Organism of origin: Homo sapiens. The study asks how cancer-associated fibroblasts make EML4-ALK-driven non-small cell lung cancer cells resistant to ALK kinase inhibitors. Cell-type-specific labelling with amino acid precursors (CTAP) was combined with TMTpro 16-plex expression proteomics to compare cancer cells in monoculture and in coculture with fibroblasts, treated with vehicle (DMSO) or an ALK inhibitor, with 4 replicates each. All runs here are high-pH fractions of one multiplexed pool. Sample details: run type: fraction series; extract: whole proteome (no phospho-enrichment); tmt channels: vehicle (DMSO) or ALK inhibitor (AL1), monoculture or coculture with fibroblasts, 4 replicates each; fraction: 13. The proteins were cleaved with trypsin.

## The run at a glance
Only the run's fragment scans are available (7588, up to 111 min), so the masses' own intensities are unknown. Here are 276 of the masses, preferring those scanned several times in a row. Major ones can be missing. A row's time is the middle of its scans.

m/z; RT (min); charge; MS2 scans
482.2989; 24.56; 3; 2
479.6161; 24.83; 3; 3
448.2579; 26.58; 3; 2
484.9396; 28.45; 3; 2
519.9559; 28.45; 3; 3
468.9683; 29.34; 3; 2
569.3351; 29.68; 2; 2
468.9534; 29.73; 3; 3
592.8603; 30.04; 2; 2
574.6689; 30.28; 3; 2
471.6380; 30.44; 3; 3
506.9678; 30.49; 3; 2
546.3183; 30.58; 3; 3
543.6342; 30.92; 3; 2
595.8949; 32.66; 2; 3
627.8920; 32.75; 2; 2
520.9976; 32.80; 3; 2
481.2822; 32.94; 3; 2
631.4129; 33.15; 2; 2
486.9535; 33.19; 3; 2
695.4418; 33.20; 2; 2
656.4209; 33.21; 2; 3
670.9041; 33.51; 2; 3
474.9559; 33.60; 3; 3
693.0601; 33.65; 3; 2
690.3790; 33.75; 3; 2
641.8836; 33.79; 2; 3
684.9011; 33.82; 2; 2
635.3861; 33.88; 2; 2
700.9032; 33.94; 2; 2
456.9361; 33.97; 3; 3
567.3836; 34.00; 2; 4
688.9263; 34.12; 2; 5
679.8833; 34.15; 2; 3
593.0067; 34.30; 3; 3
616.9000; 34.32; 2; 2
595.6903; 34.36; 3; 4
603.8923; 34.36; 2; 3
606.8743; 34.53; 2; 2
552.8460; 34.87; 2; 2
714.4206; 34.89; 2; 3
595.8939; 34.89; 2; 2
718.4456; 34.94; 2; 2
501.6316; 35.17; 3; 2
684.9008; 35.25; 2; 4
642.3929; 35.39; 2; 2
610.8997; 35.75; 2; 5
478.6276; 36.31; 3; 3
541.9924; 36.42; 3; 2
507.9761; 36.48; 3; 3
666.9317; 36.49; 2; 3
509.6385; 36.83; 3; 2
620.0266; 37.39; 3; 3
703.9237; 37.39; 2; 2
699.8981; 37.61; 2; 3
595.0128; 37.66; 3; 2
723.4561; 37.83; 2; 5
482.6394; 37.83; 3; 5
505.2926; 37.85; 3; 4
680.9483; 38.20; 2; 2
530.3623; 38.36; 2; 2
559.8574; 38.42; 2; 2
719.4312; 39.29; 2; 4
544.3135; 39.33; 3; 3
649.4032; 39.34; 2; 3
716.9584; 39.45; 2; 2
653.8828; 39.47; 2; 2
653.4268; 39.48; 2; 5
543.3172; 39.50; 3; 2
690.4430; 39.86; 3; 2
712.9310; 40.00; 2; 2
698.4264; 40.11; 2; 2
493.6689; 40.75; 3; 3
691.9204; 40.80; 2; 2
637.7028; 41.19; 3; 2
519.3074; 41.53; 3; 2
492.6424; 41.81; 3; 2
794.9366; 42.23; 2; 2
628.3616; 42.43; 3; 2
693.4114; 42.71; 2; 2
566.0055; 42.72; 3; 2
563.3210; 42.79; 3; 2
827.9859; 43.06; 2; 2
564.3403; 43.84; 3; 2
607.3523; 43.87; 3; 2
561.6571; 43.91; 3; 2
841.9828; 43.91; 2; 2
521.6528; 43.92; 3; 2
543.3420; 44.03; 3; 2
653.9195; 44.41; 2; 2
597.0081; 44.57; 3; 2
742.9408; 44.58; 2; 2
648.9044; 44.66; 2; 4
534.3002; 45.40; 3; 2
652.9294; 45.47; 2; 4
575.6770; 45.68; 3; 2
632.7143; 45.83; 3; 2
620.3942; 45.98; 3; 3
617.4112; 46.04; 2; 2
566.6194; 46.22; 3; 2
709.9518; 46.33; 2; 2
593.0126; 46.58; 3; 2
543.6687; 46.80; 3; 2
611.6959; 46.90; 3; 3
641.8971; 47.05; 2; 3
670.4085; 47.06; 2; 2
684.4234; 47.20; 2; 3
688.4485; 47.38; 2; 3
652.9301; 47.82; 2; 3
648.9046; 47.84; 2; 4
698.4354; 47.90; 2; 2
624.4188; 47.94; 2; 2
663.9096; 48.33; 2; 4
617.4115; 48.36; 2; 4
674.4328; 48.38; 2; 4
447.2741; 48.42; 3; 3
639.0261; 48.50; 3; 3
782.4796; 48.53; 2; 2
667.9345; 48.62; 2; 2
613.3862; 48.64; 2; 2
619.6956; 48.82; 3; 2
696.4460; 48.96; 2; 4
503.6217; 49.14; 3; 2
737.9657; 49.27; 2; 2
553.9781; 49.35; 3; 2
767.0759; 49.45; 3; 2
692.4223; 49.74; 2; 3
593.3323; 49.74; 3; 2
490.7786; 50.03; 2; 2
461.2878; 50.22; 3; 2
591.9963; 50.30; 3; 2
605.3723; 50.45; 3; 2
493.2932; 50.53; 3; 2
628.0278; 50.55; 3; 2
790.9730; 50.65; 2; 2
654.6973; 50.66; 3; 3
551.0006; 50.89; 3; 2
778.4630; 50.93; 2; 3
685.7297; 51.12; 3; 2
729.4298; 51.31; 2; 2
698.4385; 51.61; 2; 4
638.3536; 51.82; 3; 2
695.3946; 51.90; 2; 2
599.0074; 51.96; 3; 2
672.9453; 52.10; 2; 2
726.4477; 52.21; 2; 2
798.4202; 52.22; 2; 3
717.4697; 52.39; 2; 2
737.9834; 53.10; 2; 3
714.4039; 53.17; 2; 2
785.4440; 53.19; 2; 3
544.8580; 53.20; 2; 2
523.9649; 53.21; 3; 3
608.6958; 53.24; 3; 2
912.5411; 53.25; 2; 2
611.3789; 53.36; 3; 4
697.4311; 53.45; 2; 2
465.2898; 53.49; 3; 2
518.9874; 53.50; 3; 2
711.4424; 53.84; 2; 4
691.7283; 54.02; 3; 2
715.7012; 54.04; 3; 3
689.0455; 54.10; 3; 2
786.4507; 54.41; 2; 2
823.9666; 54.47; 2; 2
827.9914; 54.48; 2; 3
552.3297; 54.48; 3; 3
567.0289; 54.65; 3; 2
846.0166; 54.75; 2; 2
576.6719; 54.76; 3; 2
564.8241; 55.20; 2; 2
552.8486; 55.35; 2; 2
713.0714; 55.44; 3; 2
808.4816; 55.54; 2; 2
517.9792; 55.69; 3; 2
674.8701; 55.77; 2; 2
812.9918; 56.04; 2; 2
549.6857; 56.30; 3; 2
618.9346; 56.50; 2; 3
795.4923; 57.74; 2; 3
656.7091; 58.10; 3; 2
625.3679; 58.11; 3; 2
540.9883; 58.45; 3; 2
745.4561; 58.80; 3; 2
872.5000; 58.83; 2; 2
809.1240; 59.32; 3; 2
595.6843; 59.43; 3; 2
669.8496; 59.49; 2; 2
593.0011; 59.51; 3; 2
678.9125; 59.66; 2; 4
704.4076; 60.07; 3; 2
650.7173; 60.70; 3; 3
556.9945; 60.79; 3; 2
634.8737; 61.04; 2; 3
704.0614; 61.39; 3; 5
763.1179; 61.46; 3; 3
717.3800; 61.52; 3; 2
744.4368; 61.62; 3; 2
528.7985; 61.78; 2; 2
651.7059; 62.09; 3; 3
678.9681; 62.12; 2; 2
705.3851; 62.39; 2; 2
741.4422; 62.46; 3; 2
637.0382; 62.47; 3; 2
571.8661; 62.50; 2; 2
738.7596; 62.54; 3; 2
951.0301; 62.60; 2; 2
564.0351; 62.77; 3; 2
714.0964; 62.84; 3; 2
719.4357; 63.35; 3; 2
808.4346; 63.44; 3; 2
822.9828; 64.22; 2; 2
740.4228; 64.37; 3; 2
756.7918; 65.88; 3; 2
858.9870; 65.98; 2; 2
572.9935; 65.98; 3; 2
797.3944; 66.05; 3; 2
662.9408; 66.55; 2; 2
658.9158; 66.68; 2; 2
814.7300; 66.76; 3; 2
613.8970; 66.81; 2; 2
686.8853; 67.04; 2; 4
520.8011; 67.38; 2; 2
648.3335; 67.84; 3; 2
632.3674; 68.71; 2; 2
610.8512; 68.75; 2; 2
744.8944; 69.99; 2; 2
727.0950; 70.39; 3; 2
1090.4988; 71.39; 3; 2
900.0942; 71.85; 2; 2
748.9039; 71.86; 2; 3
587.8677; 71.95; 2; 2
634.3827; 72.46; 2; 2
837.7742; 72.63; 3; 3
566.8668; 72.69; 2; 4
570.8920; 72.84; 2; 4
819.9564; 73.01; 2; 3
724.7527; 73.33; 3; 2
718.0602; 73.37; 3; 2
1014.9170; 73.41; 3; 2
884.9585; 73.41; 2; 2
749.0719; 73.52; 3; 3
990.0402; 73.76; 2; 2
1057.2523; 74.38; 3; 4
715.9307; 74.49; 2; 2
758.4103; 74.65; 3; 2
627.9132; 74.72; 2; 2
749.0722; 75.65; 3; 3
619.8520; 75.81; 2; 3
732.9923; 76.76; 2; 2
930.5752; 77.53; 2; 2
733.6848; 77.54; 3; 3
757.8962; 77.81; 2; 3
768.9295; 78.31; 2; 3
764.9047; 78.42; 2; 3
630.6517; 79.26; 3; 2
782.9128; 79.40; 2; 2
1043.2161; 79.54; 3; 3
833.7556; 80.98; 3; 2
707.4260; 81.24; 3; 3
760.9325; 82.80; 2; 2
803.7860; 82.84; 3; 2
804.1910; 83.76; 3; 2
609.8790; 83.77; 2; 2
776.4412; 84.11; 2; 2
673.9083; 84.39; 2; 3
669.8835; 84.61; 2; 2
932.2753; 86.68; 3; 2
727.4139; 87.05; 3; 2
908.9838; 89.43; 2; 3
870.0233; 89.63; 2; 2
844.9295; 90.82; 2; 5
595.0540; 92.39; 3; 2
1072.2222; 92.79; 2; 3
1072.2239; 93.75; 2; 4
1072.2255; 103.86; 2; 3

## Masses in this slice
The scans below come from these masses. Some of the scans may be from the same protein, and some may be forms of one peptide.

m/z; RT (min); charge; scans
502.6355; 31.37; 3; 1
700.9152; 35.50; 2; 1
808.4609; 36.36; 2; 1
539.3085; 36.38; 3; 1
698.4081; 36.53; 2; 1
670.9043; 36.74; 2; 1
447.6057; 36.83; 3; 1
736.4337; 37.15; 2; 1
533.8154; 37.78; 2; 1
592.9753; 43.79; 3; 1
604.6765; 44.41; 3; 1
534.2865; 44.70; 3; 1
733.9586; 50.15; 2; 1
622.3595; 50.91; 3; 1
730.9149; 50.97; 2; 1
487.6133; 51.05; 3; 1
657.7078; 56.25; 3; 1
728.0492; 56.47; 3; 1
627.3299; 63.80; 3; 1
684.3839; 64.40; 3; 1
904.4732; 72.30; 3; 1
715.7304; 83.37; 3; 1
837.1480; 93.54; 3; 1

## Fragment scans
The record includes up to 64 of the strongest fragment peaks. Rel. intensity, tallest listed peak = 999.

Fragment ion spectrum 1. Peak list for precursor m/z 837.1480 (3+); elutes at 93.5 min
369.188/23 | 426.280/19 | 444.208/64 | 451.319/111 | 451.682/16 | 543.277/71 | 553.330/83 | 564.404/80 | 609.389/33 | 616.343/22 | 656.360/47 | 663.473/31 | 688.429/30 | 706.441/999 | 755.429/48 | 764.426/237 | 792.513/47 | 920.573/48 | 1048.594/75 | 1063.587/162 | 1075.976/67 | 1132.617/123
Best candidate: [TMTpro]-FTPNWLSVLVDNLPGTK[TMTpro] (prob. 90%)
Annotated peaks:
451.319  y1
609.389  y3
706.441  y4
1048.594  y7
553.330  b2
764.426  b4
1063.587  b6
688.429  y4-H2O
1132.617  b7-H2O

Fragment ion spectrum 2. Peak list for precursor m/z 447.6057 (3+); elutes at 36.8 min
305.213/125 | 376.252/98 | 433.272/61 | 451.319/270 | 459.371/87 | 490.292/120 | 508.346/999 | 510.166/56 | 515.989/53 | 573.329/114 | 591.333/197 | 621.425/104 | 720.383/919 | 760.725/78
Best candidate: [TMTpro]-AGGTEIGK[TMTpro] (prob. 99%)
Annotated peaks:
451.319  y1
508.346  y2
621.425  y3
376.252  b1
433.272  b2
490.292  b3
720.383  b5
573.329  b4-H2O
305.213  tag ion

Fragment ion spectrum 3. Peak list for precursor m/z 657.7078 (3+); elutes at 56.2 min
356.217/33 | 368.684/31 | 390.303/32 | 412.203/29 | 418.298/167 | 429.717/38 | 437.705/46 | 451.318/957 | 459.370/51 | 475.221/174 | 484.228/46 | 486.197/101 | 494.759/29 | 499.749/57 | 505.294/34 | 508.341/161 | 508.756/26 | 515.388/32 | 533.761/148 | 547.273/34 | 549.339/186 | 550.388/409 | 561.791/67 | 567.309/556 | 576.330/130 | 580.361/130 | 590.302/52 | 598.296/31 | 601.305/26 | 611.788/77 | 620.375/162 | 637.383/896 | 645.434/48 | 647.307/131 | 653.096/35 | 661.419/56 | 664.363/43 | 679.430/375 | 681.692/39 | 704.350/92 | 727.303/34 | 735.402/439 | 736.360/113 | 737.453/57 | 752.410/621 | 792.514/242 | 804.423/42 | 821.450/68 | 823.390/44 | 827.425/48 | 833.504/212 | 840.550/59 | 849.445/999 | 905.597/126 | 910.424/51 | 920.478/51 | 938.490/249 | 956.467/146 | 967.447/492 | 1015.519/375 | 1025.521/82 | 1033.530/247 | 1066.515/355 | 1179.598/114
Best candidate: [TMTpro]-EAAC[Carbamidomethyl]SSGVLLEVK[TMTpro] (prob. 99%)
Annotated peaks:
451.318  y1
550.388  y2
679.430  y3
792.514  y4
905.597  y5
505.294  b2
576.330  b3
736.360  b4
823.390  b5
910.424  b6
967.447  b7
1066.515  b8
1179.598  b9
661.419  y3-H2O
356.217  LLE internal

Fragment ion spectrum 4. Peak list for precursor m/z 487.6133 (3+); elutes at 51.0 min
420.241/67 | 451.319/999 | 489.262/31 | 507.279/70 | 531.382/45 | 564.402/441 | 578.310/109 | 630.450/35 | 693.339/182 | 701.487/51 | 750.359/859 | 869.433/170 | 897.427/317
Best candidate: [TMTpro]-DSADGFLK[TMTpro] (prob. 99%)
Annotated peaks:
451.319  y1
564.402  y2
420.241  b1
507.279  b2
578.310  b3
693.339  b4
750.359  b5
897.427  b6
489.262  b2-H2O
869.433  a6

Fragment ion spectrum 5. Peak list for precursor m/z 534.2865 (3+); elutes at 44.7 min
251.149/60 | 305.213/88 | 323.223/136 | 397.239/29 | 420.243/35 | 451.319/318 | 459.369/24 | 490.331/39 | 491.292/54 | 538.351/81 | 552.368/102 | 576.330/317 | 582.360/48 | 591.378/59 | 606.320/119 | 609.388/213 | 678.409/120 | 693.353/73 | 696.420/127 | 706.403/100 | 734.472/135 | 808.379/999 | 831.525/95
Best candidate: [TMTpro]-WDSDPSGTK[TMTpro] (prob. 99%)
Annotated peaks:
451.319  y1
552.368  y2
609.388  y3
696.420  y4
397.239  y5 2+
491.292  b1
606.320  b2
693.353  b3
808.379  b4
591.378  y3-H2O
678.409  y4-H2O
305.213  tag ion

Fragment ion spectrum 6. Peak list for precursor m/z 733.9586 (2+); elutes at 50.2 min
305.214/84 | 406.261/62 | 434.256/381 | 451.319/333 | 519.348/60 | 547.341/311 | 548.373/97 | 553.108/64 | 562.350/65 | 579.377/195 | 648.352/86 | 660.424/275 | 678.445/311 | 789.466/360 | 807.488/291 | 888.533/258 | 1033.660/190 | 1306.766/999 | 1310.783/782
Best candidate: [TMTpro]-EIIEVQK[TMTpro] (prob. 99%)
Annotated peaks:
451.319  y1
579.377  y2
678.445  y3
807.488  y4
1033.660  y6
434.256  b1
547.341  b2
660.424  b3
789.466  b4
888.533  b5
562.350  y2-NH3
406.261  a1
519.348  a2
305.214  tag ion

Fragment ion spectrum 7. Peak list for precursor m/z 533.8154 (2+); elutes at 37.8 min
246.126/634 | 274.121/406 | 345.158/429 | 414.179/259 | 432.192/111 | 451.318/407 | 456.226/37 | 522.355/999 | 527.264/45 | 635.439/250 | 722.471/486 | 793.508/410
Best candidate: C[Carbamidomethyl]LASIAK[TMTpro] (prob. 99%)
Annotated peaks:
451.318  y1
522.355  y2
635.439  y3
722.471  y4
793.508  y5
274.121  b2
345.158  b3
432.192  b4
414.179  b4-H2O
527.264  b5-H2O
246.126  a2

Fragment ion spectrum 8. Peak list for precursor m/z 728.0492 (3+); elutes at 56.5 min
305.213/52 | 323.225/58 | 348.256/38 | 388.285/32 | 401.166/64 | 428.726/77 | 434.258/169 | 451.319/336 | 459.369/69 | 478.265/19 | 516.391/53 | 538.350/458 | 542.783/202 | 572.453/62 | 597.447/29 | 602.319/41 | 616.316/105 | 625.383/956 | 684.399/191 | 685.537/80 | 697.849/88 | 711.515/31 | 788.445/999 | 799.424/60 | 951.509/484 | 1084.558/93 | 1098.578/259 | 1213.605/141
Best candidate: [TMTpro]-EIHDGLDFYYSSK[TMTpro] (prob. 99%)
Annotated peaks:
451.319  y1
538.350  y2
625.383  y3
788.445  y4
951.509  y5
1098.578  y6
1213.605  y7
434.258  b1
684.399  b3
799.424  b4
428.726  b5 2+
1084.558  b7
542.783  b7 2+
616.316  b8 2+
697.849  b9 2+
401.166  DGLD internal
305.213  tag ion

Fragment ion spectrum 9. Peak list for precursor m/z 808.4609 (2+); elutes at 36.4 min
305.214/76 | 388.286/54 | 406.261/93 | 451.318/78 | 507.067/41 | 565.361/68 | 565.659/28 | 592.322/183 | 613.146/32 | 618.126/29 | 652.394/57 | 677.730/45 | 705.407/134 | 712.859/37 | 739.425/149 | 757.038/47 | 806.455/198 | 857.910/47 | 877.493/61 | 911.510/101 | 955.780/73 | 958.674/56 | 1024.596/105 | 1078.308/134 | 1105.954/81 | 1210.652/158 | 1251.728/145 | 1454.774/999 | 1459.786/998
Best candidate: [TMTpro]-TGEITASSNK[TMTpro] (prob. 99%)
Annotated peaks:
451.318  y1
565.361  y2
652.394  y3
739.425  y4
911.510  y6
1024.596  y7
1210.652  y9
406.261  b1
592.322  b3
705.407  b4
806.455  b5
877.493  b6
305.214  tag ion

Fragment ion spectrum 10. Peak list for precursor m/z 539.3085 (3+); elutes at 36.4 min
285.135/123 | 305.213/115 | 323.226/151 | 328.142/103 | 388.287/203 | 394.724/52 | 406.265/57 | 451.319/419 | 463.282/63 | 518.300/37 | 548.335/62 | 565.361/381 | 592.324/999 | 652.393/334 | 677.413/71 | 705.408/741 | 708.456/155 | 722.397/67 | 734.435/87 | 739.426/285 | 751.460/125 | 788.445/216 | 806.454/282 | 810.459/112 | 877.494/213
Same neutral mass as scan 9, in a different charge state and at about the same time. Recurring here: scan 9's b3, b4, b5, b6, y1, y2, y3 and y4.
Best candidate: [TMTpro]-TGEITASSNK[TMTpro] (prob. 99%)
Annotated peaks:
451.319  y1
565.361  y2
652.393  y3
739.426  y4
810.459  y5
406.265  b1
463.282  b2
592.324  b3
705.408  b4
806.454  b5
877.494  b6
548.335  y2-NH3
722.397  y4-NH3
788.445  b5-H2O
677.413  a4
305.213  tag ion

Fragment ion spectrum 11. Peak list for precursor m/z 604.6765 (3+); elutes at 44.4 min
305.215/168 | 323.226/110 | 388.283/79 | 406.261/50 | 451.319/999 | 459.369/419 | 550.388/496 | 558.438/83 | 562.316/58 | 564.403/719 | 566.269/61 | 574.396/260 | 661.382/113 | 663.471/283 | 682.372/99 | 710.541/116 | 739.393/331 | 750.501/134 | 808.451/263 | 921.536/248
Best candidate: [TMTpro]-TFEGHDASVLK[TMTpro] (prob. 99%)
Annotated peaks:
451.319  y1
564.403  y2
663.471  y3
750.501  y4
406.261  b1
682.372  b3
739.393  b4
566.269  b8-H2O 2+
305.215  tag ion

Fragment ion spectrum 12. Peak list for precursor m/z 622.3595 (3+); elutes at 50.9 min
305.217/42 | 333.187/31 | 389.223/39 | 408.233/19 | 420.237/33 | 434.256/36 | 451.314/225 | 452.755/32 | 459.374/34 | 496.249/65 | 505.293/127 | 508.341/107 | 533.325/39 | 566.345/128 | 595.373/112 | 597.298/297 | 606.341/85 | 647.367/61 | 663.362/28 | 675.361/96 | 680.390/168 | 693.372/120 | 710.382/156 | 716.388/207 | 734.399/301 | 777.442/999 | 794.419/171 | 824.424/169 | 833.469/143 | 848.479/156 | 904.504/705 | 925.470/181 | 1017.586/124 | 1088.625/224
Best candidate: [TMTpro]-DINSVAIAPNDK[TMTpro] (prob. 99%)
Annotated peaks:
451.314  y1
566.345  y2
680.390  y3
777.442  y4
389.223  y4 2+
848.479  y5
420.237  b1
533.325  b2
647.367  b3
734.399  b4
833.469  b5
904.504  b6
1017.586  b7
1088.625  b8
663.362  y3-NH3
716.388  b4-H2O

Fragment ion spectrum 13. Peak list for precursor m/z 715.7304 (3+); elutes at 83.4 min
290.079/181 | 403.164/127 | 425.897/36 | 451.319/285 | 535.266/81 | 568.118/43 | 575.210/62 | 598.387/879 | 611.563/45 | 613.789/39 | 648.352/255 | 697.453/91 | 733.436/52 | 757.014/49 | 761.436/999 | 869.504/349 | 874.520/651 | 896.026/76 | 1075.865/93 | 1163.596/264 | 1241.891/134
Best candidate: [TMTpro]-DDIIIC[Carbamidomethyl]EIGDVFK[TMTpro] (prob. 99%)
Annotated peaks:
451.319  y1
598.387  y2
697.453  y3
869.504  y5
535.266  b2
648.352  b3
761.436  b4
874.520  b5
1163.596  b7
733.436  a4
290.079  C[Carbamidomethyl]E internal
403.164  IC[Carbamidomethyl]E internal

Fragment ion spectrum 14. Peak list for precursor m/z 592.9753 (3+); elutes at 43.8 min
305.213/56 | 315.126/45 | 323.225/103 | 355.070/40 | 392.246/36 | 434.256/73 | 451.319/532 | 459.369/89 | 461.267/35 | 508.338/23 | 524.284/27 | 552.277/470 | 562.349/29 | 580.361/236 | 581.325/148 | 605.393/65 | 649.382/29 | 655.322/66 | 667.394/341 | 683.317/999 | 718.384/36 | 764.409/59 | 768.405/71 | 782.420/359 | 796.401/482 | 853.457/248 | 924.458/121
Best candidate: [TMTpro]-SC[Carbamidomethyl]MLQADSEK[TMTpro] (prob. 99%)
Annotated peaks:
451.319  y1
580.361  y2
667.394  y3
782.420  y4
853.457  y5
392.246  b1
552.277  b2
683.317  b3
796.401  b4
924.458  b5
562.349  y2-H2O
649.382  y3-H2O
764.409  y4-H2O
524.284  a2
655.322  a3
768.405  a4
305.213  tag ion

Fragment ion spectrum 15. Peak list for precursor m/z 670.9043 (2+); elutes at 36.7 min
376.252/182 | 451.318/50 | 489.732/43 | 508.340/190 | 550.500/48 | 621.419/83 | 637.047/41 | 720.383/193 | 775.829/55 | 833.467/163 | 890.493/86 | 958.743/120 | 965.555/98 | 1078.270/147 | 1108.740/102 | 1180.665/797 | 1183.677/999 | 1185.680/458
Same neutral mass as scan 2, in a different charge state and at about the same time. Recurring here: scan 2's b1, b5, y1, y2 and y3.
Best candidate: [TMTpro]-AGGTEIGK[TMTpro] (prob. 98%)
Annotated peaks:
451.318  y1
508.340  y2
621.419  y3
965.555  y7
376.252  b1
720.383  b5
833.467  b6
890.493  b7

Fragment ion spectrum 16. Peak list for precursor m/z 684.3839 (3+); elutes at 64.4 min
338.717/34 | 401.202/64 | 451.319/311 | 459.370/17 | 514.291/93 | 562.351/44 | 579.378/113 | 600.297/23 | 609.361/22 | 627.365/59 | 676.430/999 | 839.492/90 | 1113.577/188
Best candidate: ITADLLSNGIDVYPQK[TMTpro] (prob. 99%)
Annotated peaks:
451.319  y1
579.378  y2
676.430  y3
338.717  y3 2+
839.492  y4
401.202  b4
514.291  b5
627.365  b6
1113.577  b11
562.351  y2-NH3
609.361  b6-H2O

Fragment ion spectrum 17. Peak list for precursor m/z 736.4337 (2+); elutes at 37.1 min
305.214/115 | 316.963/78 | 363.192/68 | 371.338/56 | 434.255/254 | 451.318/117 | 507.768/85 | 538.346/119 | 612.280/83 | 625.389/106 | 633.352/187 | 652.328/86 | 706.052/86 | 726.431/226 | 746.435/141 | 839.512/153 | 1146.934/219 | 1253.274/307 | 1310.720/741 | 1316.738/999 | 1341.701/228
Best candidate: [TMTpro]-EAQLTSSK[TMTpro] (prob. 99%)
Annotated peaks:
451.318  y1
538.346  y2
625.389  y3
726.431  y4
839.512  y5
434.255  b1
633.352  b3
746.435  b4
305.214  tag ion

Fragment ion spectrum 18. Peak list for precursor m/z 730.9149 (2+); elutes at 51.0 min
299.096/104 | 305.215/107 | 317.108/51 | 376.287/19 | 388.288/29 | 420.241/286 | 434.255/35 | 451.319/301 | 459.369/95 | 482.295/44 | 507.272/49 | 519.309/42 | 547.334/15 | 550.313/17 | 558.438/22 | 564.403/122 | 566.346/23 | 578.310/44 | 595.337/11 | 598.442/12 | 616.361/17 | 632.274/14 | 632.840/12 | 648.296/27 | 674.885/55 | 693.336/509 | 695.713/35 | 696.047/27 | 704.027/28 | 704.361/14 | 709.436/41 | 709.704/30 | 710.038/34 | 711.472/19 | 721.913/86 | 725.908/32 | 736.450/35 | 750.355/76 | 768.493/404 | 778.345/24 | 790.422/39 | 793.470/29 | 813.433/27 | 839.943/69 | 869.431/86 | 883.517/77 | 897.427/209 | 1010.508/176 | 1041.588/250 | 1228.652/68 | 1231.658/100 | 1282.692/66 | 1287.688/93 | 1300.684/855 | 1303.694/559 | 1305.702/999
Same neutral mass as scan 4, in a different charge state and at about the same time. Recurring here: scan 4's b1, b2, b3, b4, b5, b6, y1 and y2.
Best candidate: [TMTpro]-DSADGFLK[TMTpro] (prob. 99%)
Annotated peaks:
451.319  y1
564.403  y2
711.472  y3
768.493  y4
883.517  y5
1041.588  y7
420.241  b1
507.272  b2
578.310  b3
693.336  b4
750.355  b5
897.427  b6
1010.508  b7
550.313  a3
869.431  a6
721.913  precursor-H2O 2+
305.215  tag ion

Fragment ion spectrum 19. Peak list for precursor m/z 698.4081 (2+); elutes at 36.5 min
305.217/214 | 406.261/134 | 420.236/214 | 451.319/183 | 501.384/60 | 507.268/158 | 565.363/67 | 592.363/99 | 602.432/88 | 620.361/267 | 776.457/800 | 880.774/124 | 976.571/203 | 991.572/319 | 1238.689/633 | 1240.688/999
Best candidate: [TMTpro]-DSLPNNK[TMTpro] (prob. 98%)
Annotated peaks:
451.319  y1
565.363  y2
776.457  y4
976.571  y6
420.236  b1
507.268  b2
620.361  b3
592.363  a3

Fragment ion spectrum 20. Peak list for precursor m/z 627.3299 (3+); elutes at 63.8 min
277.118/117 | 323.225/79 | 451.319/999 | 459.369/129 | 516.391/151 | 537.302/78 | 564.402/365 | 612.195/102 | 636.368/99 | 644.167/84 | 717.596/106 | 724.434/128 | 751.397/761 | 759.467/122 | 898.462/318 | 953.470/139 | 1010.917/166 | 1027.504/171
Best candidate: [TMTpro]-MTVDFEEC[Carbamidomethyl]LK[TMTpro] (prob. 99%)
Annotated peaks:
451.319  y1
564.402  y2
724.434  y3
537.302  b2
636.368  b3
751.397  b4
898.462  b5
1027.504  b6
277.118  FE internal

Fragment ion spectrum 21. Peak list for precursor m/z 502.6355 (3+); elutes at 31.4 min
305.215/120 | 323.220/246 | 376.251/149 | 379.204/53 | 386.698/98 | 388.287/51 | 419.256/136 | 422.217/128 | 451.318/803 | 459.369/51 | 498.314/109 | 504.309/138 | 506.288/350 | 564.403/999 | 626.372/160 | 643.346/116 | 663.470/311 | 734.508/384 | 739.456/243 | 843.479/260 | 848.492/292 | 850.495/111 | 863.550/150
Best candidate: [TMTpro]-NSHEAVLK[TMTpro] (prob. 99%)
Annotated peaks:
451.318  y1
564.403  y2
663.470  y3
734.508  y4
863.550  y5
419.256  b1
506.288  b2
643.346  b3
386.698  b4 2+
422.217  b5 2+
305.215  tag ion

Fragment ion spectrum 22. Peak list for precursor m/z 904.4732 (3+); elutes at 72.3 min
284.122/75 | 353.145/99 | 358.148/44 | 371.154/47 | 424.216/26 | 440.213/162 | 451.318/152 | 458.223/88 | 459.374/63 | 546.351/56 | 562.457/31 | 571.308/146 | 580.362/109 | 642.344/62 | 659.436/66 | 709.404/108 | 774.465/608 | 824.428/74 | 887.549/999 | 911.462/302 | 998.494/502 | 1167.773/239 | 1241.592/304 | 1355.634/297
Best candidate: [TMTpro]-AGLLDLPDASVNGWSSDEEK[TMTpro] (prob. 99%)
Annotated peaks:
451.318  y1
580.362  y2
709.404  y3
824.428  y4
911.462  y5
998.494  y6
1241.592  y8
1355.634  y9
546.351  b3
659.436  b4
774.465  b5
887.549  b6
284.122  PDA internal
358.148  NGW internal
371.154  PDAS internal

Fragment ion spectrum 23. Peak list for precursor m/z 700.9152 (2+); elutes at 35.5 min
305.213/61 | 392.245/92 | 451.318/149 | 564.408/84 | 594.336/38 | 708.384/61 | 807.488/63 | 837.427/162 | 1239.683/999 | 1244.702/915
Best candidate: [TMTpro]-STTNELK[TMTpro] (prob. 99%)
Annotated peaks:
451.318  y1
564.408  y2
807.488  y4
392.245  b1
594.336  b3
708.384  b4
837.427  b5
305.213  tag ion

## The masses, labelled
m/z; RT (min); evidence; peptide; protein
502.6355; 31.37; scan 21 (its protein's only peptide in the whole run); [TMTpro]-NSHEAVLK[TMTpro]; FER (rests on one peptide)
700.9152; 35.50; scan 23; [TMTpro]-STTNELK[TMTpro]; RAD50
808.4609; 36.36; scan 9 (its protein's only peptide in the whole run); [TMTpro]-TGEITASSNK[TMTpro]; NPLOC4 (rests on one peptide)
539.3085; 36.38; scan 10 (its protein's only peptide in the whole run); [TMTpro]-TGEITASSNK[TMTpro]; NPLOC4 (rests on one peptide)
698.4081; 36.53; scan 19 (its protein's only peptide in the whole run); [TMTpro]-DSLPNNK[TMTpro]; UPF2 (rests on one peptide)
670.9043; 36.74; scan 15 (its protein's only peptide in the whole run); [TMTpro]-AGGTEIGK[TMTpro]; ZRANB2 (rests on one peptide)
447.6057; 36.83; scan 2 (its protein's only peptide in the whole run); [TMTpro]-AGGTEIGK[TMTpro]; ZRANB2 (rests on one peptide)
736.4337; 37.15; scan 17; [TMTpro]-EAQLTSSK[TMTpro]; RAD50
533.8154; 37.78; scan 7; C[Carbamidomethyl]LASIAK[TMTpro]; TF of Bos taurus, a contaminant
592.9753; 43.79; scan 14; [TMTpro]-SC[Carbamidomethyl]MLQADSEK[TMTpro]; ACAP2 (or a close relative)
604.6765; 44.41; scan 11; [TMTpro]-TFEGHDASVLK[TMTpro]; TBL3
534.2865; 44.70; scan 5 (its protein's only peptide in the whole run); [TMTpro]-WDSDPSGTK[TMTpro]; APP (rests on one peptide)
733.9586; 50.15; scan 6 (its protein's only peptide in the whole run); [TMTpro]-EIIEVQK[TMTpro]; APPL2 (rests on one peptide)
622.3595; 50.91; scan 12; [TMTpro]-DINSVAIAPNDK[TMTpro]; TBL3
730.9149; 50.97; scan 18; [TMTpro]-DSADGFLK[TMTpro]; TF of Bos taurus, a contaminant
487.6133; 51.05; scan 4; [TMTpro]-DSADGFLK[TMTpro]; TF of Bos taurus, a contaminant
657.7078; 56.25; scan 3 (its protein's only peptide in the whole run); [TMTpro]-EAAC[Carbamidomethyl]SSGVLLEVK[TMTpro]; FST (rests on one peptide)
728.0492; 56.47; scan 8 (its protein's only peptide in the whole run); [TMTpro]-EIHDGLDFYYSSK[TMTpro]; NMD3 (rests on one peptide)
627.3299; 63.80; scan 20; [TMTpro]-MTVDFEEC[Carbamidomethyl]LK[TMTpro]; ACAP2
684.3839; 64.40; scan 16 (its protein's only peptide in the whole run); ITADLLSNGIDVYPQK[TMTpro]; SEPTIN9 (rests on one peptide)
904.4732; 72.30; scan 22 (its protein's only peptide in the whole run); [TMTpro]-AGLLDLPDASVNGWSSDEEK[TMTpro]; TCIRG1 (rests on one peptide)
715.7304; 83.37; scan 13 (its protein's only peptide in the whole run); [TMTpro]-DDIIIC[Carbamidomethyl]EIGDVFK[TMTpro]; SAMM50 (rests on one peptide)
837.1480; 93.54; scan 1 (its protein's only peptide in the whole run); [TMTpro]-FTPNWLSVLVDNLPGTK[TMTpro]; TNFRSF11B (rests on one peptide)

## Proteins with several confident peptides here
- Scans 4, 7 and 18: 2 peptides of Serotransferrin (TF, Q29443, Bos taurus), a common contaminant. These scans cover residues 320-327 and 663-669 of its 704 residues.
- Scans 11 and 12: 2 peptides of Transducin beta-like protein 3 (TBL3, Q12788). These scans cover residues 481-492 and 558-568 of its 808 residues.
- Scans 14 and 20: 2 peptides of Arf-GAP with coiled-coil, ANK repeat and PH domain-containing protein 2 (ACAP2, Q15057). These scans cover residues 3-12 and 338-347 of its 778 residues. 1 of the peptides could also come from a close relative.
- Scans 17 and 23: 2 peptides of DNA repair protein RAD50 (RAD50, Q92878). These scans cover residues 231-238 and 865-871 of its 1312 residues.